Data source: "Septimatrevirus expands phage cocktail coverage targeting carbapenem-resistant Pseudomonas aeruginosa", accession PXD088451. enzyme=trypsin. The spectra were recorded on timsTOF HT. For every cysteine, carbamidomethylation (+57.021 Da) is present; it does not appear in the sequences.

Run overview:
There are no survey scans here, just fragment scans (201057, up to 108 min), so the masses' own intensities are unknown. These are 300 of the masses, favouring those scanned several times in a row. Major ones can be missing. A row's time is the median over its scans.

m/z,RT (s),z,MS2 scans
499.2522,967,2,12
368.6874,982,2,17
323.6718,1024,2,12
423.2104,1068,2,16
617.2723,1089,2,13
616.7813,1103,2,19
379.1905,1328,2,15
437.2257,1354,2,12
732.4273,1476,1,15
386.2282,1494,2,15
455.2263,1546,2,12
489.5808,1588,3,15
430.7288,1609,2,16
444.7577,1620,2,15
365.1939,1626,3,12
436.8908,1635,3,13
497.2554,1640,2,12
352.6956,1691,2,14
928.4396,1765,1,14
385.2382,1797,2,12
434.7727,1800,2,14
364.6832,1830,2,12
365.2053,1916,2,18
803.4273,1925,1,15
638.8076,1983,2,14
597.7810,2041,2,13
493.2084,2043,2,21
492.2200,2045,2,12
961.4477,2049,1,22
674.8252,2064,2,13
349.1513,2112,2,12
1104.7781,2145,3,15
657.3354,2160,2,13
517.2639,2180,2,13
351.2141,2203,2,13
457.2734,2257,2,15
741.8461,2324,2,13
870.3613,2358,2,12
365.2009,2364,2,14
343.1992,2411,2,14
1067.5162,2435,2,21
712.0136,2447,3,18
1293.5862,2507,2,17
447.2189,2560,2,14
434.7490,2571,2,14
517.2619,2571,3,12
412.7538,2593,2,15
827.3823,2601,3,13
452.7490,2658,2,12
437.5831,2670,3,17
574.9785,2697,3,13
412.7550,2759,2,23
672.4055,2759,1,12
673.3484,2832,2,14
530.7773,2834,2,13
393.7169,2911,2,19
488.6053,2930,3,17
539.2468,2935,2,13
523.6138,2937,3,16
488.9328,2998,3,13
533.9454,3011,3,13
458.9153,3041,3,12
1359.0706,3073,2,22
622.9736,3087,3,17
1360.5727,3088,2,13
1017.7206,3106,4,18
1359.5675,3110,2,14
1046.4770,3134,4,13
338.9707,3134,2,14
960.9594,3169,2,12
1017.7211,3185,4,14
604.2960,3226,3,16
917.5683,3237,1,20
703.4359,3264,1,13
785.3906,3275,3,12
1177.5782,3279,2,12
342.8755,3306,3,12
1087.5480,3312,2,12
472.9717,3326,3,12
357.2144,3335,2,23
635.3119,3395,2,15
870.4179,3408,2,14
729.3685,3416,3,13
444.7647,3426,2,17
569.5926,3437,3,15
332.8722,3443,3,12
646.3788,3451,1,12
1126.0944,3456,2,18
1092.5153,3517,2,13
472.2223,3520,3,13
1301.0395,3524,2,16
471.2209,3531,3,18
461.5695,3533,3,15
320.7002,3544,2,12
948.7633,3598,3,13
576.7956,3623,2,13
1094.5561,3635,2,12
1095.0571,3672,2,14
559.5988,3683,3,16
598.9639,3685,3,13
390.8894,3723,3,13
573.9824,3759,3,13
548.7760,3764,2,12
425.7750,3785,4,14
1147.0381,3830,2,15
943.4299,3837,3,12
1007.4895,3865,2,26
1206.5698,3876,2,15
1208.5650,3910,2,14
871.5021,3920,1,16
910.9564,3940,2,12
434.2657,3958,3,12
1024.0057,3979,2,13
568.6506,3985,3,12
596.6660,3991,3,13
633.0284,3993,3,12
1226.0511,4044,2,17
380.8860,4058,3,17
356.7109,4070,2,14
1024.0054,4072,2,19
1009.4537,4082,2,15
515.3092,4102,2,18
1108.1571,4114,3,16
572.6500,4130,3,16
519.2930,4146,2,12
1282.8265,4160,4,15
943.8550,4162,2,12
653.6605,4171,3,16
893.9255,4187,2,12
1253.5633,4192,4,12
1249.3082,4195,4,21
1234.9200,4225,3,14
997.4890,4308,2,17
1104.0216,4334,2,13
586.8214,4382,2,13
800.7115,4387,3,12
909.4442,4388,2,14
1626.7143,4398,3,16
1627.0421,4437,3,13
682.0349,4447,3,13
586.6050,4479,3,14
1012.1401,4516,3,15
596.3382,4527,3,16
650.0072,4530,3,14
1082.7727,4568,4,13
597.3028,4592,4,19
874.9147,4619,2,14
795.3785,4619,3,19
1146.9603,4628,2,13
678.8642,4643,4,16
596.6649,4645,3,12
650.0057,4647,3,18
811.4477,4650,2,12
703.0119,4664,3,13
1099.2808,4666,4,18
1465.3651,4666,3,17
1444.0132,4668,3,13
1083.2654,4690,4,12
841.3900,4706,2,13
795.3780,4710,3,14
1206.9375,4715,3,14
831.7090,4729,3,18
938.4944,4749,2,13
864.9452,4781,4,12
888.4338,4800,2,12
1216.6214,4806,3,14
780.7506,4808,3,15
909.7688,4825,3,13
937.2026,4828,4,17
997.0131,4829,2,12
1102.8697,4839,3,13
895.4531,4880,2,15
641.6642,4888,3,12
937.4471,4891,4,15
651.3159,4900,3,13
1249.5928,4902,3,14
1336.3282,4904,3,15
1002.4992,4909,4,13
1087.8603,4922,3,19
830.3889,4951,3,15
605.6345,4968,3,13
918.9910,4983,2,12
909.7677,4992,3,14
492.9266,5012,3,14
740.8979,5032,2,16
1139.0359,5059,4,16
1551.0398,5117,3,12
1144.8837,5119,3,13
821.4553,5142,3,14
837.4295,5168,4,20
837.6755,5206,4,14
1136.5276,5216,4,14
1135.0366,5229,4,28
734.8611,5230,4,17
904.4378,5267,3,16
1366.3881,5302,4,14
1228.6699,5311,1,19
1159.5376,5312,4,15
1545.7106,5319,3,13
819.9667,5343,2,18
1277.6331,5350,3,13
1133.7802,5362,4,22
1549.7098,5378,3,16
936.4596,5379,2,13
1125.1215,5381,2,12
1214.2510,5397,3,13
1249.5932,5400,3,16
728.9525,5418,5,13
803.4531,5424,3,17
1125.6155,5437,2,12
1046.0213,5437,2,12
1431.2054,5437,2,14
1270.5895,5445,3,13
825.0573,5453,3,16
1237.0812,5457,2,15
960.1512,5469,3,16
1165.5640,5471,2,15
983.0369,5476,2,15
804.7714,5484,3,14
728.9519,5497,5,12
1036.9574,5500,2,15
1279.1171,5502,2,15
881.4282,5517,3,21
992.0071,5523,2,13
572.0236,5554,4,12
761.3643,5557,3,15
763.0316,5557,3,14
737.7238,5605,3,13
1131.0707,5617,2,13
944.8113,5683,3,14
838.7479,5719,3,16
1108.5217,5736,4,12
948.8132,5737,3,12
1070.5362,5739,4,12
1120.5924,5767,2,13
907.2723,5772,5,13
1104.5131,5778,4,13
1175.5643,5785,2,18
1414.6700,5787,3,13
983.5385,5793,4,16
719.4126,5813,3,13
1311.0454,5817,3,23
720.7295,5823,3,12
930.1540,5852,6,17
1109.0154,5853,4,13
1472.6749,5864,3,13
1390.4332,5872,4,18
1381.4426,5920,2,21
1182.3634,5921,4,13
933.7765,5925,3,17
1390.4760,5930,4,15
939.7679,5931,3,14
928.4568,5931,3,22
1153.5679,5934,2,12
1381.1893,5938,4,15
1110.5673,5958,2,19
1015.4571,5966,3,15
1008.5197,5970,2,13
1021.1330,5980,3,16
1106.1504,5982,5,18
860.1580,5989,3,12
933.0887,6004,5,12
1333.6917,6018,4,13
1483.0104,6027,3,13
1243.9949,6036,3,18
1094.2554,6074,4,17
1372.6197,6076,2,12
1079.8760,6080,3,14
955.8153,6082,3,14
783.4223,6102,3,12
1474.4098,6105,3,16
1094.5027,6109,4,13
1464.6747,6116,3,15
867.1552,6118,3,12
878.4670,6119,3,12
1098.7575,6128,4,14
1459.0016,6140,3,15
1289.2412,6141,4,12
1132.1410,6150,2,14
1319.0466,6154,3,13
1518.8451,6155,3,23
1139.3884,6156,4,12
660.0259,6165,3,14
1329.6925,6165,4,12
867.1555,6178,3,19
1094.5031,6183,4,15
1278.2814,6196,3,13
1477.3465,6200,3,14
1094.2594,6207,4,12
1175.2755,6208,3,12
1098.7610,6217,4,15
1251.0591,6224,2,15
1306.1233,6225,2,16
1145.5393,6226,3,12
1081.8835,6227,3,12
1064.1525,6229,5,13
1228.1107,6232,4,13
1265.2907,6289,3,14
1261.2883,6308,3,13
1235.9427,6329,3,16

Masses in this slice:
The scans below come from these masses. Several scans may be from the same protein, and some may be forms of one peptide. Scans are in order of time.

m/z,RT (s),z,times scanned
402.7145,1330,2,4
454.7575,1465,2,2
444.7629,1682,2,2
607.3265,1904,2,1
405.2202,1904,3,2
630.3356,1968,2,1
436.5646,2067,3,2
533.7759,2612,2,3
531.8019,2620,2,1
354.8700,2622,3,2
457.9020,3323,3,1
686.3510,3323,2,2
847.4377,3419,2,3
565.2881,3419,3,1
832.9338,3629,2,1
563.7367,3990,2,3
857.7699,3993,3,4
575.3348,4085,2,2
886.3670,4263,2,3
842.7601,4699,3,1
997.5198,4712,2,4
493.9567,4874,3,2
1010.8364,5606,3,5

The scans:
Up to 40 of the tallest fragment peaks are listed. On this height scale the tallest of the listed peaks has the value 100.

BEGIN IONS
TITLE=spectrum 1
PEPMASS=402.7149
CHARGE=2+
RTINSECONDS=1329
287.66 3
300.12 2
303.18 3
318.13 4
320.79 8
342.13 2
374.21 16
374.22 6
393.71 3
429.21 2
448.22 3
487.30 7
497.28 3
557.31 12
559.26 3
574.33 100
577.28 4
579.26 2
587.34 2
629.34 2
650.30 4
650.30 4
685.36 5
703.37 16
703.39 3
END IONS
Top hit: TESLAQR (0.99)
Ion assignments: y5 2+ = 287.66, b3-H2O = 300.12, y2 = 303.18, b3 = 318.13, y3 = 374.21, precursor-H2O 2+ = 393.71, y4 = 487.30, y5-NH3 = 557.31, y5 = 574.33, y6-H2O = 685.36, y6 = 703.37

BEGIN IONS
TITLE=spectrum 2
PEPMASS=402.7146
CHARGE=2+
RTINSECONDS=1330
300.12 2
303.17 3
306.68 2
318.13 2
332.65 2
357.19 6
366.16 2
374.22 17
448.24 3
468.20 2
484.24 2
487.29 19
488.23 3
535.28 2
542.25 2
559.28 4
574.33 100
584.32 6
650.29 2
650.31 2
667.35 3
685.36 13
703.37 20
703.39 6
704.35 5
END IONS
The same precursor as scan 1 and at about the same time. The peaks in common include scan 1's b3, y2, y3, y4, y5 and y6.
Top hit: TESLAQR (0.99)
Ion assignments: b3-H2O = 300.12, y2 = 303.17, b3 = 318.13, y3-NH3 = 357.19, y3 = 374.22, b5-H2O = 484.24, y4 = 487.29, y5 = 574.33, y6-H2O = 685.36, y6 = 703.37

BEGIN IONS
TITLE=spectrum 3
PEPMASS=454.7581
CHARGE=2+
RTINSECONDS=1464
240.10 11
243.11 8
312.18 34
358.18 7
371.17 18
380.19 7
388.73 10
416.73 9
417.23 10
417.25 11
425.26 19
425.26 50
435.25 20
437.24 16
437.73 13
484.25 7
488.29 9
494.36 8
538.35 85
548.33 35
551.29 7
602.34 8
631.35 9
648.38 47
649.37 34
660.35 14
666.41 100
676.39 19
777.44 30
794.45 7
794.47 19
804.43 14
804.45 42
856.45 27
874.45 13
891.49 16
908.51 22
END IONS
Top hit: NQQILHR (0.99)
Ion assignments: b2 = 243.11, y2 = 312.18, b3 = 371.17, y3 = 425.26, b4 = 484.25, y4 = 538.35, y5-NH3 = 649.37, y5 = 666.41, y6-NH3 = 777.44, y6 = 794.47, precursor = 908.51

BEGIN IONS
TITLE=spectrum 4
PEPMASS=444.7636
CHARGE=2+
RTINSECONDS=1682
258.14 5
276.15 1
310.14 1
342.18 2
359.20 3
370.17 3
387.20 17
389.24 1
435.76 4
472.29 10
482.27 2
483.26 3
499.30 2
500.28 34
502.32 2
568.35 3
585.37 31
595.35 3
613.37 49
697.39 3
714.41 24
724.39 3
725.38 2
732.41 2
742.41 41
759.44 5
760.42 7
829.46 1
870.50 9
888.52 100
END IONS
Top hit: RTELLEK (0.95)
Ion assignments: y2-H2O = 258.14, y2 = 276.15, a3 = 359.20, b3-NH3 = 370.17, b3 = 387.20, precursor-H2O 2+ = 435.76, a4 = 472.29, b4-H2O = 482.27, b4-NH3 = 483.26, b4 = 500.28, y4 = 502.32, a5 = 585.37, b5 = 613.37, a6 = 714.41, b6-H2O = 724.39, b6-NH3 = 725.38, y6 = 732.41, b6 = 742.41, precursor = 888.52

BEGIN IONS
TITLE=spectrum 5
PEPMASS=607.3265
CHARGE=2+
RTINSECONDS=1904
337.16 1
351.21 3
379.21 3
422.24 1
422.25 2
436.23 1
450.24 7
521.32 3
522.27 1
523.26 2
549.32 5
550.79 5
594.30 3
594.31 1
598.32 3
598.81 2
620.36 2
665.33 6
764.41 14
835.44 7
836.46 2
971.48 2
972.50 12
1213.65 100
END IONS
Top hit: LGAHAVAAGYQR (0.99)
Ion assignments: internal-GAHA = 337.16, a4 = 351.21, b4 = 379.21, a5 = 422.25, b5 = 450.24, a6 = 521.32, y10 2+ = 522.27, y4 = 523.26, b6 = 549.32, y11 2+ = 550.79, y5 = 594.30, precursor-H2O 2+ = 598.32, precursor-NH3 2+ = 598.81, b7 = 620.36, y6 = 665.33, y7 = 764.41, y8 = 835.44, y9 = 972.50, precursor = 1213.65

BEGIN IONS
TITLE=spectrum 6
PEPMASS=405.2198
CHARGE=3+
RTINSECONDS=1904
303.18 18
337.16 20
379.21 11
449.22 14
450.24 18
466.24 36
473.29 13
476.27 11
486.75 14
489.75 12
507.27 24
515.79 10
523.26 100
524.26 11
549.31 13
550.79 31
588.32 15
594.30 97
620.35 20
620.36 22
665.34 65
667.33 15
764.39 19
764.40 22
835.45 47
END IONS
The same neutral mass as scan 5, in a different charge state and at about the same time. Shared peaks include that scan's b6, b7, y4, y5, y6, y7, y8 and y11 2+.
Top hit: LGAHAVAAGYQR (0.99)
Ion assignments: y2 = 303.18, internal-GAHA = 337.16, b4 = 379.21, y3-NH3 = 449.22, b5 = 450.24, y3 = 466.24, y9 2+ = 486.75, y4 = 523.26, b6 = 549.31, y11 2+ = 550.79, y5 = 594.30, b7 = 620.35, y6 = 665.34, y7 = 764.40, y8 = 835.45

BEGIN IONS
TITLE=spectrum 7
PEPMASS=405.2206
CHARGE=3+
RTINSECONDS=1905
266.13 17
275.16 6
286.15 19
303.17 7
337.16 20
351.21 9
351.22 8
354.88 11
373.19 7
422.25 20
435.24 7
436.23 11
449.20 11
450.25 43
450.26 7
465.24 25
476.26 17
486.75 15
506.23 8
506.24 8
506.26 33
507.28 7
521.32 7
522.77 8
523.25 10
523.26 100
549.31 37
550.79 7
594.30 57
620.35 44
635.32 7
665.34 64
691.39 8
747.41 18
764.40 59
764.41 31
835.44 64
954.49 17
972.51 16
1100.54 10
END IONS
Same neutral mass as scan 5, at another charge and at about the same time. The peaks in common include scan 5's b6, b7, y4, y5, y6, y7, y8 and y11 2+.
Top hit: LGAHAVAAGYQR (0.99)
Ion assignments: internal-GAH = 266.13, b6 2+ = 275.16, y2-NH3 = 286.15, internal-GAHA = 337.16, a5 = 422.25, b5 = 450.25, y9 2+ = 486.75, y4-NH3 = 506.23, a6 = 521.32, y4 = 523.26, b6 = 549.31, y11 2+ = 550.79, y5 = 594.30, b7 = 620.35, y6 = 665.34, b8 = 691.39, y7 = 764.40, y8 = 835.44

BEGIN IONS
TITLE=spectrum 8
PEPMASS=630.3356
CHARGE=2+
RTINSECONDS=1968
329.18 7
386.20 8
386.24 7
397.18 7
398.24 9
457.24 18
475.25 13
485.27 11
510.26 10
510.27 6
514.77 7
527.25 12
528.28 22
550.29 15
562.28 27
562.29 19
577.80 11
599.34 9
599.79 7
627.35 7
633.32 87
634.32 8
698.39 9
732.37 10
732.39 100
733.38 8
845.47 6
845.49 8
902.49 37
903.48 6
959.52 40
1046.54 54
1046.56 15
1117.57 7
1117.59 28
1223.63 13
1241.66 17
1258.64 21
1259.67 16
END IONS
Top hit: AAASGGLVASEQAK (0.99)
Ion assignments: y3-NH3 = 329.18, b6-H2O = 397.18, y4-H2O = 457.24, y4 = 475.25, b7-H2O = 510.26, y11-H2O 2+ = 514.77, b7 = 528.28, y12-H2O 2+ = 550.29, y5 = 562.28, b8 = 627.35, y6 = 633.32, b9 = 698.39, y7 = 732.39, y8 = 845.47, y9 = 902.49, y10 = 959.52, y11 = 1046.54, y12 = 1117.59

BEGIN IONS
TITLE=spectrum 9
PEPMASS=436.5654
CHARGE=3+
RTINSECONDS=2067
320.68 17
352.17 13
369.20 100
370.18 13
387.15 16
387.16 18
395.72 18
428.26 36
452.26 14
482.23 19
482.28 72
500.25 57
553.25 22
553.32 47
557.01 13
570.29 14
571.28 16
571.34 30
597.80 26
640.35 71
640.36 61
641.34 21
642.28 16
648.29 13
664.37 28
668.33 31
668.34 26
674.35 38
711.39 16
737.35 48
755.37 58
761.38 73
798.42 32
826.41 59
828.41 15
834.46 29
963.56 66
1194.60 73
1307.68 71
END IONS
Top hit: LDRDPASALHGR (0.99)
Ion assignments: y6 2+ = 320.68, y3-NH3 = 352.17, y3 = 369.20, internal-DRD = 387.16, y8-H2O 2+ = 395.72, b4-H2O = 482.23, y4 = 482.28, b4 = 500.25, y5 = 553.32, y11 2+ = 597.80, y6 = 640.35, b6 = 668.34, y7 = 711.39, b7-H2O = 737.35, b7 = 755.37, b8 = 826.41, y11 = 1194.60, precursor = 1307.68

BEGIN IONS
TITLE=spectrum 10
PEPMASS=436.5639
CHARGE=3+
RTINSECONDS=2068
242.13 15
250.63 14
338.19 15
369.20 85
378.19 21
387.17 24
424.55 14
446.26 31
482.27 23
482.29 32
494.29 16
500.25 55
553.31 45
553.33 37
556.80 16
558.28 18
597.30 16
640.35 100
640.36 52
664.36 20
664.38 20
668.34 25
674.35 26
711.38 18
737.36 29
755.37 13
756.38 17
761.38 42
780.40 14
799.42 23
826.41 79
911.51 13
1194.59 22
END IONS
Same precursor as scan 9 and at about the same time. The peaks in common include scan 9's b7, b8, y3, y4, y5, y6, y7 and y11.
Top hit: LDRDPASALHGR (0.99)
Ion assignments: b4 2+ = 250.63, y3 = 369.20, b7 2+ = 378.19, internal-DRD = 387.17, y4 = 482.29, b4 = 500.25, y5 = 553.33, b11-H2O 2+ = 558.28, b5 = 597.30, y6 = 640.35, b6 = 668.34, y7 = 711.38, b7-H2O = 737.36, b7 = 755.37, b8 = 826.41, y11 = 1194.59

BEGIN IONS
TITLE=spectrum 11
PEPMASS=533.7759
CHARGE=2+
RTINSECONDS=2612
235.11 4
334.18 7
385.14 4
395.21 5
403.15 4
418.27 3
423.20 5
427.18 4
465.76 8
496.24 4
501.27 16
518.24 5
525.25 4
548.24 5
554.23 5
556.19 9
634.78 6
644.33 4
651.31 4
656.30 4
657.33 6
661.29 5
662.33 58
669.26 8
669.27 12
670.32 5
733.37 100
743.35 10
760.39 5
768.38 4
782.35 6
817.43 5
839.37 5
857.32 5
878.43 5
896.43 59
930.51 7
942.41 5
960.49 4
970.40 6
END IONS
Top hit: GLYAEDSIAK (0.80)
Ion assignments: internal-YA = 235.11, b3 = 334.18, internal-AEDS = 403.15, y4 = 418.27, y6-H2O = 644.33, y6 = 662.33, y7 = 733.37, y8-H2O = 878.43, y8 = 896.43
Further peaks fit a co-eluting peptide: IGDHMDIGMKPADAK (3+), giving b4 = 423.20, y5 = 501.27, b6 = 669.27, b7 = 782.35, b8 = 839.37, y9 = 930.51

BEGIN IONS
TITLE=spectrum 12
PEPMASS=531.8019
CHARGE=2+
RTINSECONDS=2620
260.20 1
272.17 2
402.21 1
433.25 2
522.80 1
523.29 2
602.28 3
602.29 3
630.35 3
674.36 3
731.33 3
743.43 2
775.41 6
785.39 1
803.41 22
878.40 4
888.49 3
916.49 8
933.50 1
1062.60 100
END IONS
Top hit: YRLPGSELK (0.99)
Ion assignments: y2 = 260.20, b7 2+ = 402.21, b3 = 433.25, precursor-H2O 2+ = 522.80, precursor-NH3 2+ = 523.29, y6 = 630.35, b6 = 674.36, y7 = 743.43, a7 = 775.41, b7-H2O = 785.39, b7 = 803.41, a8 = 888.49, b8 = 916.49, precursor = 1062.60

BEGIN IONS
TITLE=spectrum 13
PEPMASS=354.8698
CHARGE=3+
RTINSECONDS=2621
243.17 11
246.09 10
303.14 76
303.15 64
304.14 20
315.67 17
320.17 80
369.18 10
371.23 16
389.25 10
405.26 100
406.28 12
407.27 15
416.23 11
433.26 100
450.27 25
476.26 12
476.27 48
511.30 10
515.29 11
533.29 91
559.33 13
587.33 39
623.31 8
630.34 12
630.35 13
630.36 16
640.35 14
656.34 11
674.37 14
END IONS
The same neutral mass as scan 12, at another charge and at about the same time. The peaks in common include that scan's b3, b6 and y6.
Top hit: YRLPGSELK (0.99)
Ion assignments: y2-NH3 = 243.17, b2-NH3 = 303.15, y6 2+ = 315.67, b2 = 320.17, y3-H2O = 371.23, y3 = 389.25, a3 = 405.26, b3-NH3 = 416.23, b3 = 433.26, y8 2+ = 450.27, y4 = 476.27, y5-H2O = 515.29, y5 = 533.29, b5 = 587.33, y6 = 630.35, b6-H2O = 656.34, b6 = 674.37

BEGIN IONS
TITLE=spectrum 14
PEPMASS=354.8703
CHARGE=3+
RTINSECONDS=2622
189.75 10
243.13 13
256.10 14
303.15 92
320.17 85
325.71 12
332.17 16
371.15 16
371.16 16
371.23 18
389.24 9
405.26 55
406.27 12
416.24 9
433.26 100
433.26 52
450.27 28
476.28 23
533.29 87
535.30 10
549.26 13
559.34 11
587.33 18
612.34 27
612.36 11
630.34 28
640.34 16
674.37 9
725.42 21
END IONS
The same neutral mass as scan 12, in a different charge state and at about the same time. The peaks in common include that scan's b3, b6 and y6.
Top hit: YRLPGSELK (0.99)
Ion assignments: internal-EL = 243.13, b2-NH3 = 303.15, b2 = 320.17, y3-H2O = 371.23, y3 = 389.24, a3 = 405.26, b3-NH3 = 416.24, b3 = 433.26, y8 2+ = 450.27, y4 = 476.28, y5 = 533.29, a5 = 559.34, b5 = 587.33, y6-H2O = 612.34, y6 = 630.34, b6 = 674.37, y7-H2O = 725.42

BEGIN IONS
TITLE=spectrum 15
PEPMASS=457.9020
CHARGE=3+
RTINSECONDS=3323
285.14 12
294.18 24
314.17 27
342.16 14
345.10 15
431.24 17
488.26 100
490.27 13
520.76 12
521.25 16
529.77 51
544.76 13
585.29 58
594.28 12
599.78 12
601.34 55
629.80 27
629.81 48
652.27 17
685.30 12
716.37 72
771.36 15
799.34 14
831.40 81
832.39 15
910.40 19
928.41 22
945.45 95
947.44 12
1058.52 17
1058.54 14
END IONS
Top hit: LAELNDDIGHFK (0.99)
Ion assignments: internal-HF = 285.14, y2 = 294.18, b3 = 314.17, internal-NDD = 345.10, y3 = 431.24, y4 = 488.26, y9-H2O 2+ = 520.76, y9-NH3 2+ = 521.25, y9 2+ = 529.77, y10-H2O 2+ = 585.29, y10 2+ = 594.28, y5 = 601.34, y11 2+ = 629.81, y6 = 716.37, b7 = 771.36, y7 = 831.40, y8-NH3 = 928.41, y8 = 945.45, y9 = 1058.52

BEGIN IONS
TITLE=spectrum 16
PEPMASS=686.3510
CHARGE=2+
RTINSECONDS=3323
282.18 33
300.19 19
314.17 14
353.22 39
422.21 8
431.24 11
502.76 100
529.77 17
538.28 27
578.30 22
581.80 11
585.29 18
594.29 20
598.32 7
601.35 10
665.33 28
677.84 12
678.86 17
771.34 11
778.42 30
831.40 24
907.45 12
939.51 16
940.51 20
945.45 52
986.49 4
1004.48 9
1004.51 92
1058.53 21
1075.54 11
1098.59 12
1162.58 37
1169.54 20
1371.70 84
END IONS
Same neutral mass as scan 15, in a different charge state and at about the same time. The peaks in common include that scan's b7, y3, y5, y7, y8, y9, y9 2+ and y10 2+.
Top hit: LAELNDDIGHFK (0.99)
Ion assignments: b3 = 314.17, y3 = 431.24, y9 2+ = 529.77, y10-H2O 2+ = 585.29, y10 2+ = 594.29, y5 = 601.35, precursor-NH3 2+ = 677.84, b7 = 771.34, y7 = 831.40, y8 = 945.45, y9 = 1058.53, y10-H2O = 1169.54, precursor = 1371.70

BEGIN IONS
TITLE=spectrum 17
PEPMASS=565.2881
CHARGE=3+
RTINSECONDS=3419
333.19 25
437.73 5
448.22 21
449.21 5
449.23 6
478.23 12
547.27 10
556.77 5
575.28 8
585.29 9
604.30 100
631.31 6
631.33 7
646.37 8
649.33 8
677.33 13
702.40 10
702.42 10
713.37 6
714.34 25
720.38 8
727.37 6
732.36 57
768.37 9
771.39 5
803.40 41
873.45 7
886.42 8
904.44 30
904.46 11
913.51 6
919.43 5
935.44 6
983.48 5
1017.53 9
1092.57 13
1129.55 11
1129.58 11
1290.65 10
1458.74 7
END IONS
Top hit: AQSVAGYLTAQGVDGTR (0.99)
Ion assignments: y3 = 333.19, y4 = 448.22, y5 = 547.27, y6 = 604.30, b7 = 677.33, y7-H2O = 714.34, y7 = 732.36, y8 = 803.40, b9-H2O = 873.45, y9 = 904.44, y10 = 1017.53, b12-H2O = 1129.58, y13-H2O = 1290.65

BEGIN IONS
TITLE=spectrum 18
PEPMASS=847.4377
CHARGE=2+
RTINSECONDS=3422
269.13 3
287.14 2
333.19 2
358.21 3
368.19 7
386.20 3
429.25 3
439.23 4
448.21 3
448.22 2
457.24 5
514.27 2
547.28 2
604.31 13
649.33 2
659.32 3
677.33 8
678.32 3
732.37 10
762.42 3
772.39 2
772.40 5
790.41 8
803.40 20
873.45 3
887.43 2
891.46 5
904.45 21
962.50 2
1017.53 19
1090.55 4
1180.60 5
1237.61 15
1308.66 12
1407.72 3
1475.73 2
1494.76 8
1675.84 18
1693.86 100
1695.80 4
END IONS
The same neutral mass as scan 17, in a different charge state and at about the same time. Shared peaks include that scan's y3, y4, y5, y6, y7, y8, y9 and y10.
Top hit: AQSVAGYLTAQGVDGTR (0.99)
Ion assignments: b3-H2O = 269.13, b3 = 287.14, y3 = 333.19, a4 = 358.21, b4-H2O = 368.19, b4 = 386.20, a5 = 429.25, b5-H2O = 439.23, y4 = 448.21, b5 = 457.24, b6 = 514.27, y5 = 547.28, y6 = 604.31, a7 = 649.33, b7-H2O = 659.32, b7 = 677.33, y7 = 732.37, a8 = 762.42, b8-H2O = 772.40, b8 = 790.41, y8 = 803.40, b9-H2O = 873.45, y9-NH3 = 887.43, b9 = 891.46, y9 = 904.45, b10 = 962.50, y10 = 1017.53, b11 = 1090.55, y11 = 1180.60, y12 = 1237.61, y13 = 1308.66, y14 = 1407.72, y15 = 1494.76, precursor = 1693.86

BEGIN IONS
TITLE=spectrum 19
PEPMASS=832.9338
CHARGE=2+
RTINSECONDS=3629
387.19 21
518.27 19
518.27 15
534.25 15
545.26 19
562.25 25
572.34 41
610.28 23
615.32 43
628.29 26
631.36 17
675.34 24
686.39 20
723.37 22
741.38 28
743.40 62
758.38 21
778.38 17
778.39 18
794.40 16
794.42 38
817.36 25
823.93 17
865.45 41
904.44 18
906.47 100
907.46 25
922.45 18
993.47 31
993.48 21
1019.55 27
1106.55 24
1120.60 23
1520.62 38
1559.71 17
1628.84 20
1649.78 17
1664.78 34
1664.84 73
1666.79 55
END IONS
Top hit: SALDASTIYGNPAGLSK (0.90)
Ion assignments: b4 = 387.19, b6 = 545.26, y6 = 572.34, b7-H2O = 628.29, y7 = 686.39, b8-H2O = 741.38, y8 = 743.40, precursor-H2O 2+ = 823.93, b9-H2O = 904.44, y9 = 906.47, b9 = 922.45, y10 = 1019.55, y11 = 1120.60, precursor = 1664.84

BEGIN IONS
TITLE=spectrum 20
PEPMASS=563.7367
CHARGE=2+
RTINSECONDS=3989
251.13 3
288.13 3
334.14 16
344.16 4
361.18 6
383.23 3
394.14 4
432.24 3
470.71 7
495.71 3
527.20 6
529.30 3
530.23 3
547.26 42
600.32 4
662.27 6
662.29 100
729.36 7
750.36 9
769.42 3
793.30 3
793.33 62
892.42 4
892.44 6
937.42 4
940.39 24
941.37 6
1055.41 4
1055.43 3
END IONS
Top hit: ADFMDWADR (0.99)
Ion assignments: b3 = 334.14, y3-NH3 = 344.16, y3 = 361.18, internal-DFM = 394.14, y7 2+ = 470.71, y4-NH3 = 530.23, y4 = 547.26, y5 = 662.29, y6 = 793.33, y7 = 940.39, y8 = 1055.43

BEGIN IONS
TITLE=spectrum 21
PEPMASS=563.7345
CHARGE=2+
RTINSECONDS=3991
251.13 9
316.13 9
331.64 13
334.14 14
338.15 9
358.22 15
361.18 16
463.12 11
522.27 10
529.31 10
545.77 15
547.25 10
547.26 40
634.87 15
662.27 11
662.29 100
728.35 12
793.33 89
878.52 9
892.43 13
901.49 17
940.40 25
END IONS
The same precursor as scan 20 and at about the same time. Recurring here: that scan's b3, y3, y4, y5, y6 and y7.
Top hit: ADFMDWADR (0.99)
Ion assignments: b3-H2O = 316.13, b3 = 334.14, y3 = 361.18, y4 = 547.26, y5 = 662.29, y6 = 793.33, y7 = 940.40

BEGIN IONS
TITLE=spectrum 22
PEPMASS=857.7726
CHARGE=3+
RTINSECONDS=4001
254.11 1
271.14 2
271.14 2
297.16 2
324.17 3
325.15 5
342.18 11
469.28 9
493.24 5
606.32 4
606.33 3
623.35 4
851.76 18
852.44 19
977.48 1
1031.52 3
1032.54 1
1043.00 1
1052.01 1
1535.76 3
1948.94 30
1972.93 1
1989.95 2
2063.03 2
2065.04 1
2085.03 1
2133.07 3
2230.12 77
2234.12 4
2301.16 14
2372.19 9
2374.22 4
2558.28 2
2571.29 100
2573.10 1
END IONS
Top hit: QAAAPALPADSCTGHELEVALPPAGK (0.90)
Ion assignments: b3-NH3 = 254.11, b3 = 271.14, b4-H2O = 324.17, b4-NH3 = 325.15, b4 = 342.18, y5 = 469.28, b6-NH3 = 493.24, b7-NH3 = 606.32, b7 = 623.35, precursor-H2O 3+ = 851.76, y20 2+ = 1031.52, b21-H2O 2+ = 1043.00, b21 2+ = 1052.01, y19 = 1948.94, b20-NH3 = 1972.93, b20 = 1989.95, b21-H2O = 2085.03, y21 = 2133.07, y22 = 2230.12, y23 = 2301.16, y24 = 2372.19, precursor = 2571.29

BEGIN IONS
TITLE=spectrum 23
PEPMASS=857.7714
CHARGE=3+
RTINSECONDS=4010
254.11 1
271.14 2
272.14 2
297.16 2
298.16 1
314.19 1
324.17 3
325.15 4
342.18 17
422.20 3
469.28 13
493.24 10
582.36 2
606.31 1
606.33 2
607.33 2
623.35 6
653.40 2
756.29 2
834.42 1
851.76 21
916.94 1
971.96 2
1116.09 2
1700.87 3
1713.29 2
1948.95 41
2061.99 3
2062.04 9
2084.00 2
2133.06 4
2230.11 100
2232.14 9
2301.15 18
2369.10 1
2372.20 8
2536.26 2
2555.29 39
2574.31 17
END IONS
The same precursor as scan 22 and at about the same time. The peaks in common include that scan's b4, b7, y5, y19, y21, y22, y23 and y24.
Top hit: QAAAPALPADSCTGHELEVALPPAGK (0.90)
Ion assignments: b3-NH3 = 254.11, b3 = 271.14, b4-H2O = 324.17, b4-NH3 = 325.15, b4 = 342.18, b5-NH3 = 422.20, y5 = 469.28, b6-NH3 = 493.24, y6 = 582.36, b7-NH3 = 606.33, b7 = 623.35, y7 = 653.40, precursor-H2O 3+ = 851.76, y19 = 1948.95, y20 = 2062.04, y21 = 2133.06, y22 = 2230.11, y23 = 2301.15, y24 = 2372.20

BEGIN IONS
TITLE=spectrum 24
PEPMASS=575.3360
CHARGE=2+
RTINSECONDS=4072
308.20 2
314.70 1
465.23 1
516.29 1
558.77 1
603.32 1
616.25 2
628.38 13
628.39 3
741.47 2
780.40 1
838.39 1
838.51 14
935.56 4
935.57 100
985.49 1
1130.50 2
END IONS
Top hit: DVPPIPALTAR (0.90)
Ion assignments: internal-PPI = 308.20, y6 2+ = 314.70, y6 = 628.38, y7 = 741.47, y8 = 838.51, y9 = 935.57

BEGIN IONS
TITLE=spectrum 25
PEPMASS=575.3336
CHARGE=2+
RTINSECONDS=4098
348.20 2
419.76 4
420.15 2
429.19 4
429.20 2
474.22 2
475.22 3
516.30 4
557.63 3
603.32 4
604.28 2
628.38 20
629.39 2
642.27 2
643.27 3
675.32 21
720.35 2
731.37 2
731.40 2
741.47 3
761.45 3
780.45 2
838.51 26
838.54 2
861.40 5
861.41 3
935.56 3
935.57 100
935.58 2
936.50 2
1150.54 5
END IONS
Same precursor as scan 24 and at about the same time. Shared peaks include scan 24's y6, y7, y8 and y9.
Top hit: DVPPIPALTAR (0.65)
Ion assignments: y8 2+ = 419.76, y6 = 628.38, y7 = 741.47, y8 = 838.51, y9 = 935.57

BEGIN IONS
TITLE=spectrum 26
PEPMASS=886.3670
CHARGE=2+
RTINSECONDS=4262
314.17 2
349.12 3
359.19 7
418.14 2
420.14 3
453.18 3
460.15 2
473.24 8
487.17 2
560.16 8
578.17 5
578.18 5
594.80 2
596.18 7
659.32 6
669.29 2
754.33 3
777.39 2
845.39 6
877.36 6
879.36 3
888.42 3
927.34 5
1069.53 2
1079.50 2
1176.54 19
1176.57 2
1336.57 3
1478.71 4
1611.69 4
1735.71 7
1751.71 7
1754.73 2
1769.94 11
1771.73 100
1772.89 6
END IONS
Top hit: CSTSCPSFWWNPDK (0.99)
Ion assignments: b3 = 349.12, y3 = 359.19, b4-H2O = 418.14, y4 = 473.24, b5-H2O = 578.17, b5 = 596.18, y5 = 659.32, y6 = 845.39, precursor-H2O 2+ = 877.36, b8 = 927.34, y8 = 1079.50, y9 = 1176.54, y10 = 1336.57, y13 = 1611.69, precursor = 1771.73

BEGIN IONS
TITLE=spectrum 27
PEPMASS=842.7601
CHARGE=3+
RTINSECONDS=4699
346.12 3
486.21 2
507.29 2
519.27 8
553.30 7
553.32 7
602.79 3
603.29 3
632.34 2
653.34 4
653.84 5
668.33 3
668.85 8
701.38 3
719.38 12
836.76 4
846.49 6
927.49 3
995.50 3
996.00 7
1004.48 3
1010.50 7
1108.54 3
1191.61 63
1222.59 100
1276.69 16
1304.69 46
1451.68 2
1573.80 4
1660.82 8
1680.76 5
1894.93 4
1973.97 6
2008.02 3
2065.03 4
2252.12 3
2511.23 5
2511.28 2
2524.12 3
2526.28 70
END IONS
Top hit: LRPADPPVTEDLPDGSFSIGWTR (0.99)
Ion assignments: y4 = 519.27, b5 = 553.32, y11-H2O 2+ = 602.79, y11-NH3 2+ = 603.29, y5 = 632.34, y12 2+ = 668.33, b13 2+ = 701.38, y6 = 719.38, precursor-H2O 3+ = 836.76, b8 = 846.49, b19-H2O 2+ = 995.50, b19-NH3 2+ = 996.00, y9 = 1010.50, b11 = 1191.61, y11 = 1222.59, a12 = 1276.69, b12 = 1304.69, b15 = 1573.80, b16 = 1660.82, y15 = 1680.76, b18 = 1894.93, y18 = 1973.97, b19 = 2008.02, b20 = 2065.03, precursor = 2526.28

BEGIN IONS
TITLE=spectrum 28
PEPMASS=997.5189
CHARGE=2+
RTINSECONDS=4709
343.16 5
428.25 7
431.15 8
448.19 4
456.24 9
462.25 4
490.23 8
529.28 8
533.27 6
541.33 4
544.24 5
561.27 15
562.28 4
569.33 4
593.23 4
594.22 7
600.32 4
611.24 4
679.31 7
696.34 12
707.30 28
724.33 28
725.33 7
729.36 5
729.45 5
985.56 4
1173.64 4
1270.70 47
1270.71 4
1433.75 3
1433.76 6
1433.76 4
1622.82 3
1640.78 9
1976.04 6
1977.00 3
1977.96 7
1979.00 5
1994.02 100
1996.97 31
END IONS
Top hit: LDNFAYPSTQQGLEALVK (0.90)
Ion assignments: b3 = 343.16, b4 = 490.23, a5 = 533.27, y5-H2O = 541.33, b5-NH3 = 544.24, b5 = 561.27, b6-NH3 = 707.30, b6 = 724.33, y7 = 729.45, y9 = 985.56, y11 = 1173.64, y12 = 1270.70, y13 = 1433.76, precursor = 1994.02

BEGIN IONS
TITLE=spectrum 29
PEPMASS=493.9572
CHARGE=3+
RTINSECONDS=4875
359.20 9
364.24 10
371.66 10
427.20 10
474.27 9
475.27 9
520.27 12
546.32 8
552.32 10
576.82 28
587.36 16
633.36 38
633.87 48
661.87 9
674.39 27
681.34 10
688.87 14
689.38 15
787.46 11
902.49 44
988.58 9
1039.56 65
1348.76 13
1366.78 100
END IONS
Top hit: LTILHDLSLDLAR (0.99)
Ion assignments: internal-ILH = 364.24, y4 = 474.27, y10 2+ = 576.82, y5 = 587.36, y11 2+ = 633.36, y11 2+ M+1 = 633.87, y6 = 674.39, y7 = 787.46, y8 = 902.49, b9-H2O = 988.58, y9 = 1039.56, y12-H2O = 1348.76, y12 = 1366.78

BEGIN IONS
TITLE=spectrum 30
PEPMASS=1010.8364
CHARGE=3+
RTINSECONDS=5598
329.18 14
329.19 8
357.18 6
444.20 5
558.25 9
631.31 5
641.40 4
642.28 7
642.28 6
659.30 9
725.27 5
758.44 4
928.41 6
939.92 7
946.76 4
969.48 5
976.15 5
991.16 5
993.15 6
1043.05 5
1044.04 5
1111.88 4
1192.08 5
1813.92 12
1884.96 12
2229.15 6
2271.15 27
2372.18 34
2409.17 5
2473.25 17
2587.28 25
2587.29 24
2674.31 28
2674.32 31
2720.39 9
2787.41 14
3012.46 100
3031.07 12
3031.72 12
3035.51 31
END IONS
Top hit: AGDISNTTWSLAAAYTLDAHTFTLAYQK (0.90)
Ion assignments: b4 = 357.18, b5 = 444.20, b6 = 558.25, a7 = 631.31, b7-NH3 = 642.28, b7 = 659.30, b9-H2O = 928.41, y19 2+ = 1043.05, y16 = 1813.92, y17 = 1884.96, y20 = 2271.15, y21 = 2372.18, b23 = 2409.17, y22 = 2473.25, y23 = 2587.28, y24 = 2674.31, y25 = 2787.41

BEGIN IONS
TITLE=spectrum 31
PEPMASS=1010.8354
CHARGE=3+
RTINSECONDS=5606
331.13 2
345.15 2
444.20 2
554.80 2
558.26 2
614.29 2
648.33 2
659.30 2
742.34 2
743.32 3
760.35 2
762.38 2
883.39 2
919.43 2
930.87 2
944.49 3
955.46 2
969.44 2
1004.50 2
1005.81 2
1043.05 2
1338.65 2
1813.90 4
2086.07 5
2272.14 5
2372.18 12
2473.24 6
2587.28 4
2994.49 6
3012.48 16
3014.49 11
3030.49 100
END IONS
Same precursor as scan 30 and at about the same time. Recurring here: that scan's b5, b6, b7, y16, y19 2+, y21, y22 and y23.
Top hit: AGDISNTTWSLAAAYTLDAHTFTLAYQK (0.90)
Ion assignments: b5 = 444.20, y9 2+ = 554.80, b6 = 558.26, b7 = 659.30, b8-H2O = 742.34, b8-NH3 = 743.32, b8 = 760.35, y19 2+ = 1043.05, y16 = 1813.90, y21 = 2372.18, y22 = 2473.24, y23 = 2587.28, precursor = 3030.49

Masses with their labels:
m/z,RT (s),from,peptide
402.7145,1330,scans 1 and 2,TESLAQR
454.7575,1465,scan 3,NQQILHR
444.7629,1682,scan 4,RTELLEK
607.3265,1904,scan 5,LGAHAVAAGYQR
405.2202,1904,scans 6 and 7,LGAHAVAAGYQR
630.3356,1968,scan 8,AAASGGLVASEQAK
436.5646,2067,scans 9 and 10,LDRDPASALHGR
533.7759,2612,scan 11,GLYAEDSIAK (uncertain)
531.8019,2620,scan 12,YRLPGSELK
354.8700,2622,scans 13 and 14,YRLPGSELK
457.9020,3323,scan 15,LAELNDDIGHFK
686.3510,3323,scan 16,LAELNDDIGHFK
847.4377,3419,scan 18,AQSVAGYLTAQGVDGTR
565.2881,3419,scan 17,AQSVAGYLTAQGVDGTR
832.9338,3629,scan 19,SALDASTIYGNPAGLSK
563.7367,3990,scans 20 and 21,ADFMDWADR
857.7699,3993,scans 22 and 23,QAAAPALPADSCTGHELEVALPPAGK
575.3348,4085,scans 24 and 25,DVPPIPALTAR
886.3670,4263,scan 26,CSTSCPSFWWNPDK
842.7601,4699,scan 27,LRPADPPVTEDLPDGSFSIGWTR
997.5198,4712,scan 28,LDNFAYPSTQQGLEALVK
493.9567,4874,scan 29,LTILHDLSLDLAR
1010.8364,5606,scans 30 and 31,AGDISNTTWSLAAAYTLDAHTFTLAYQK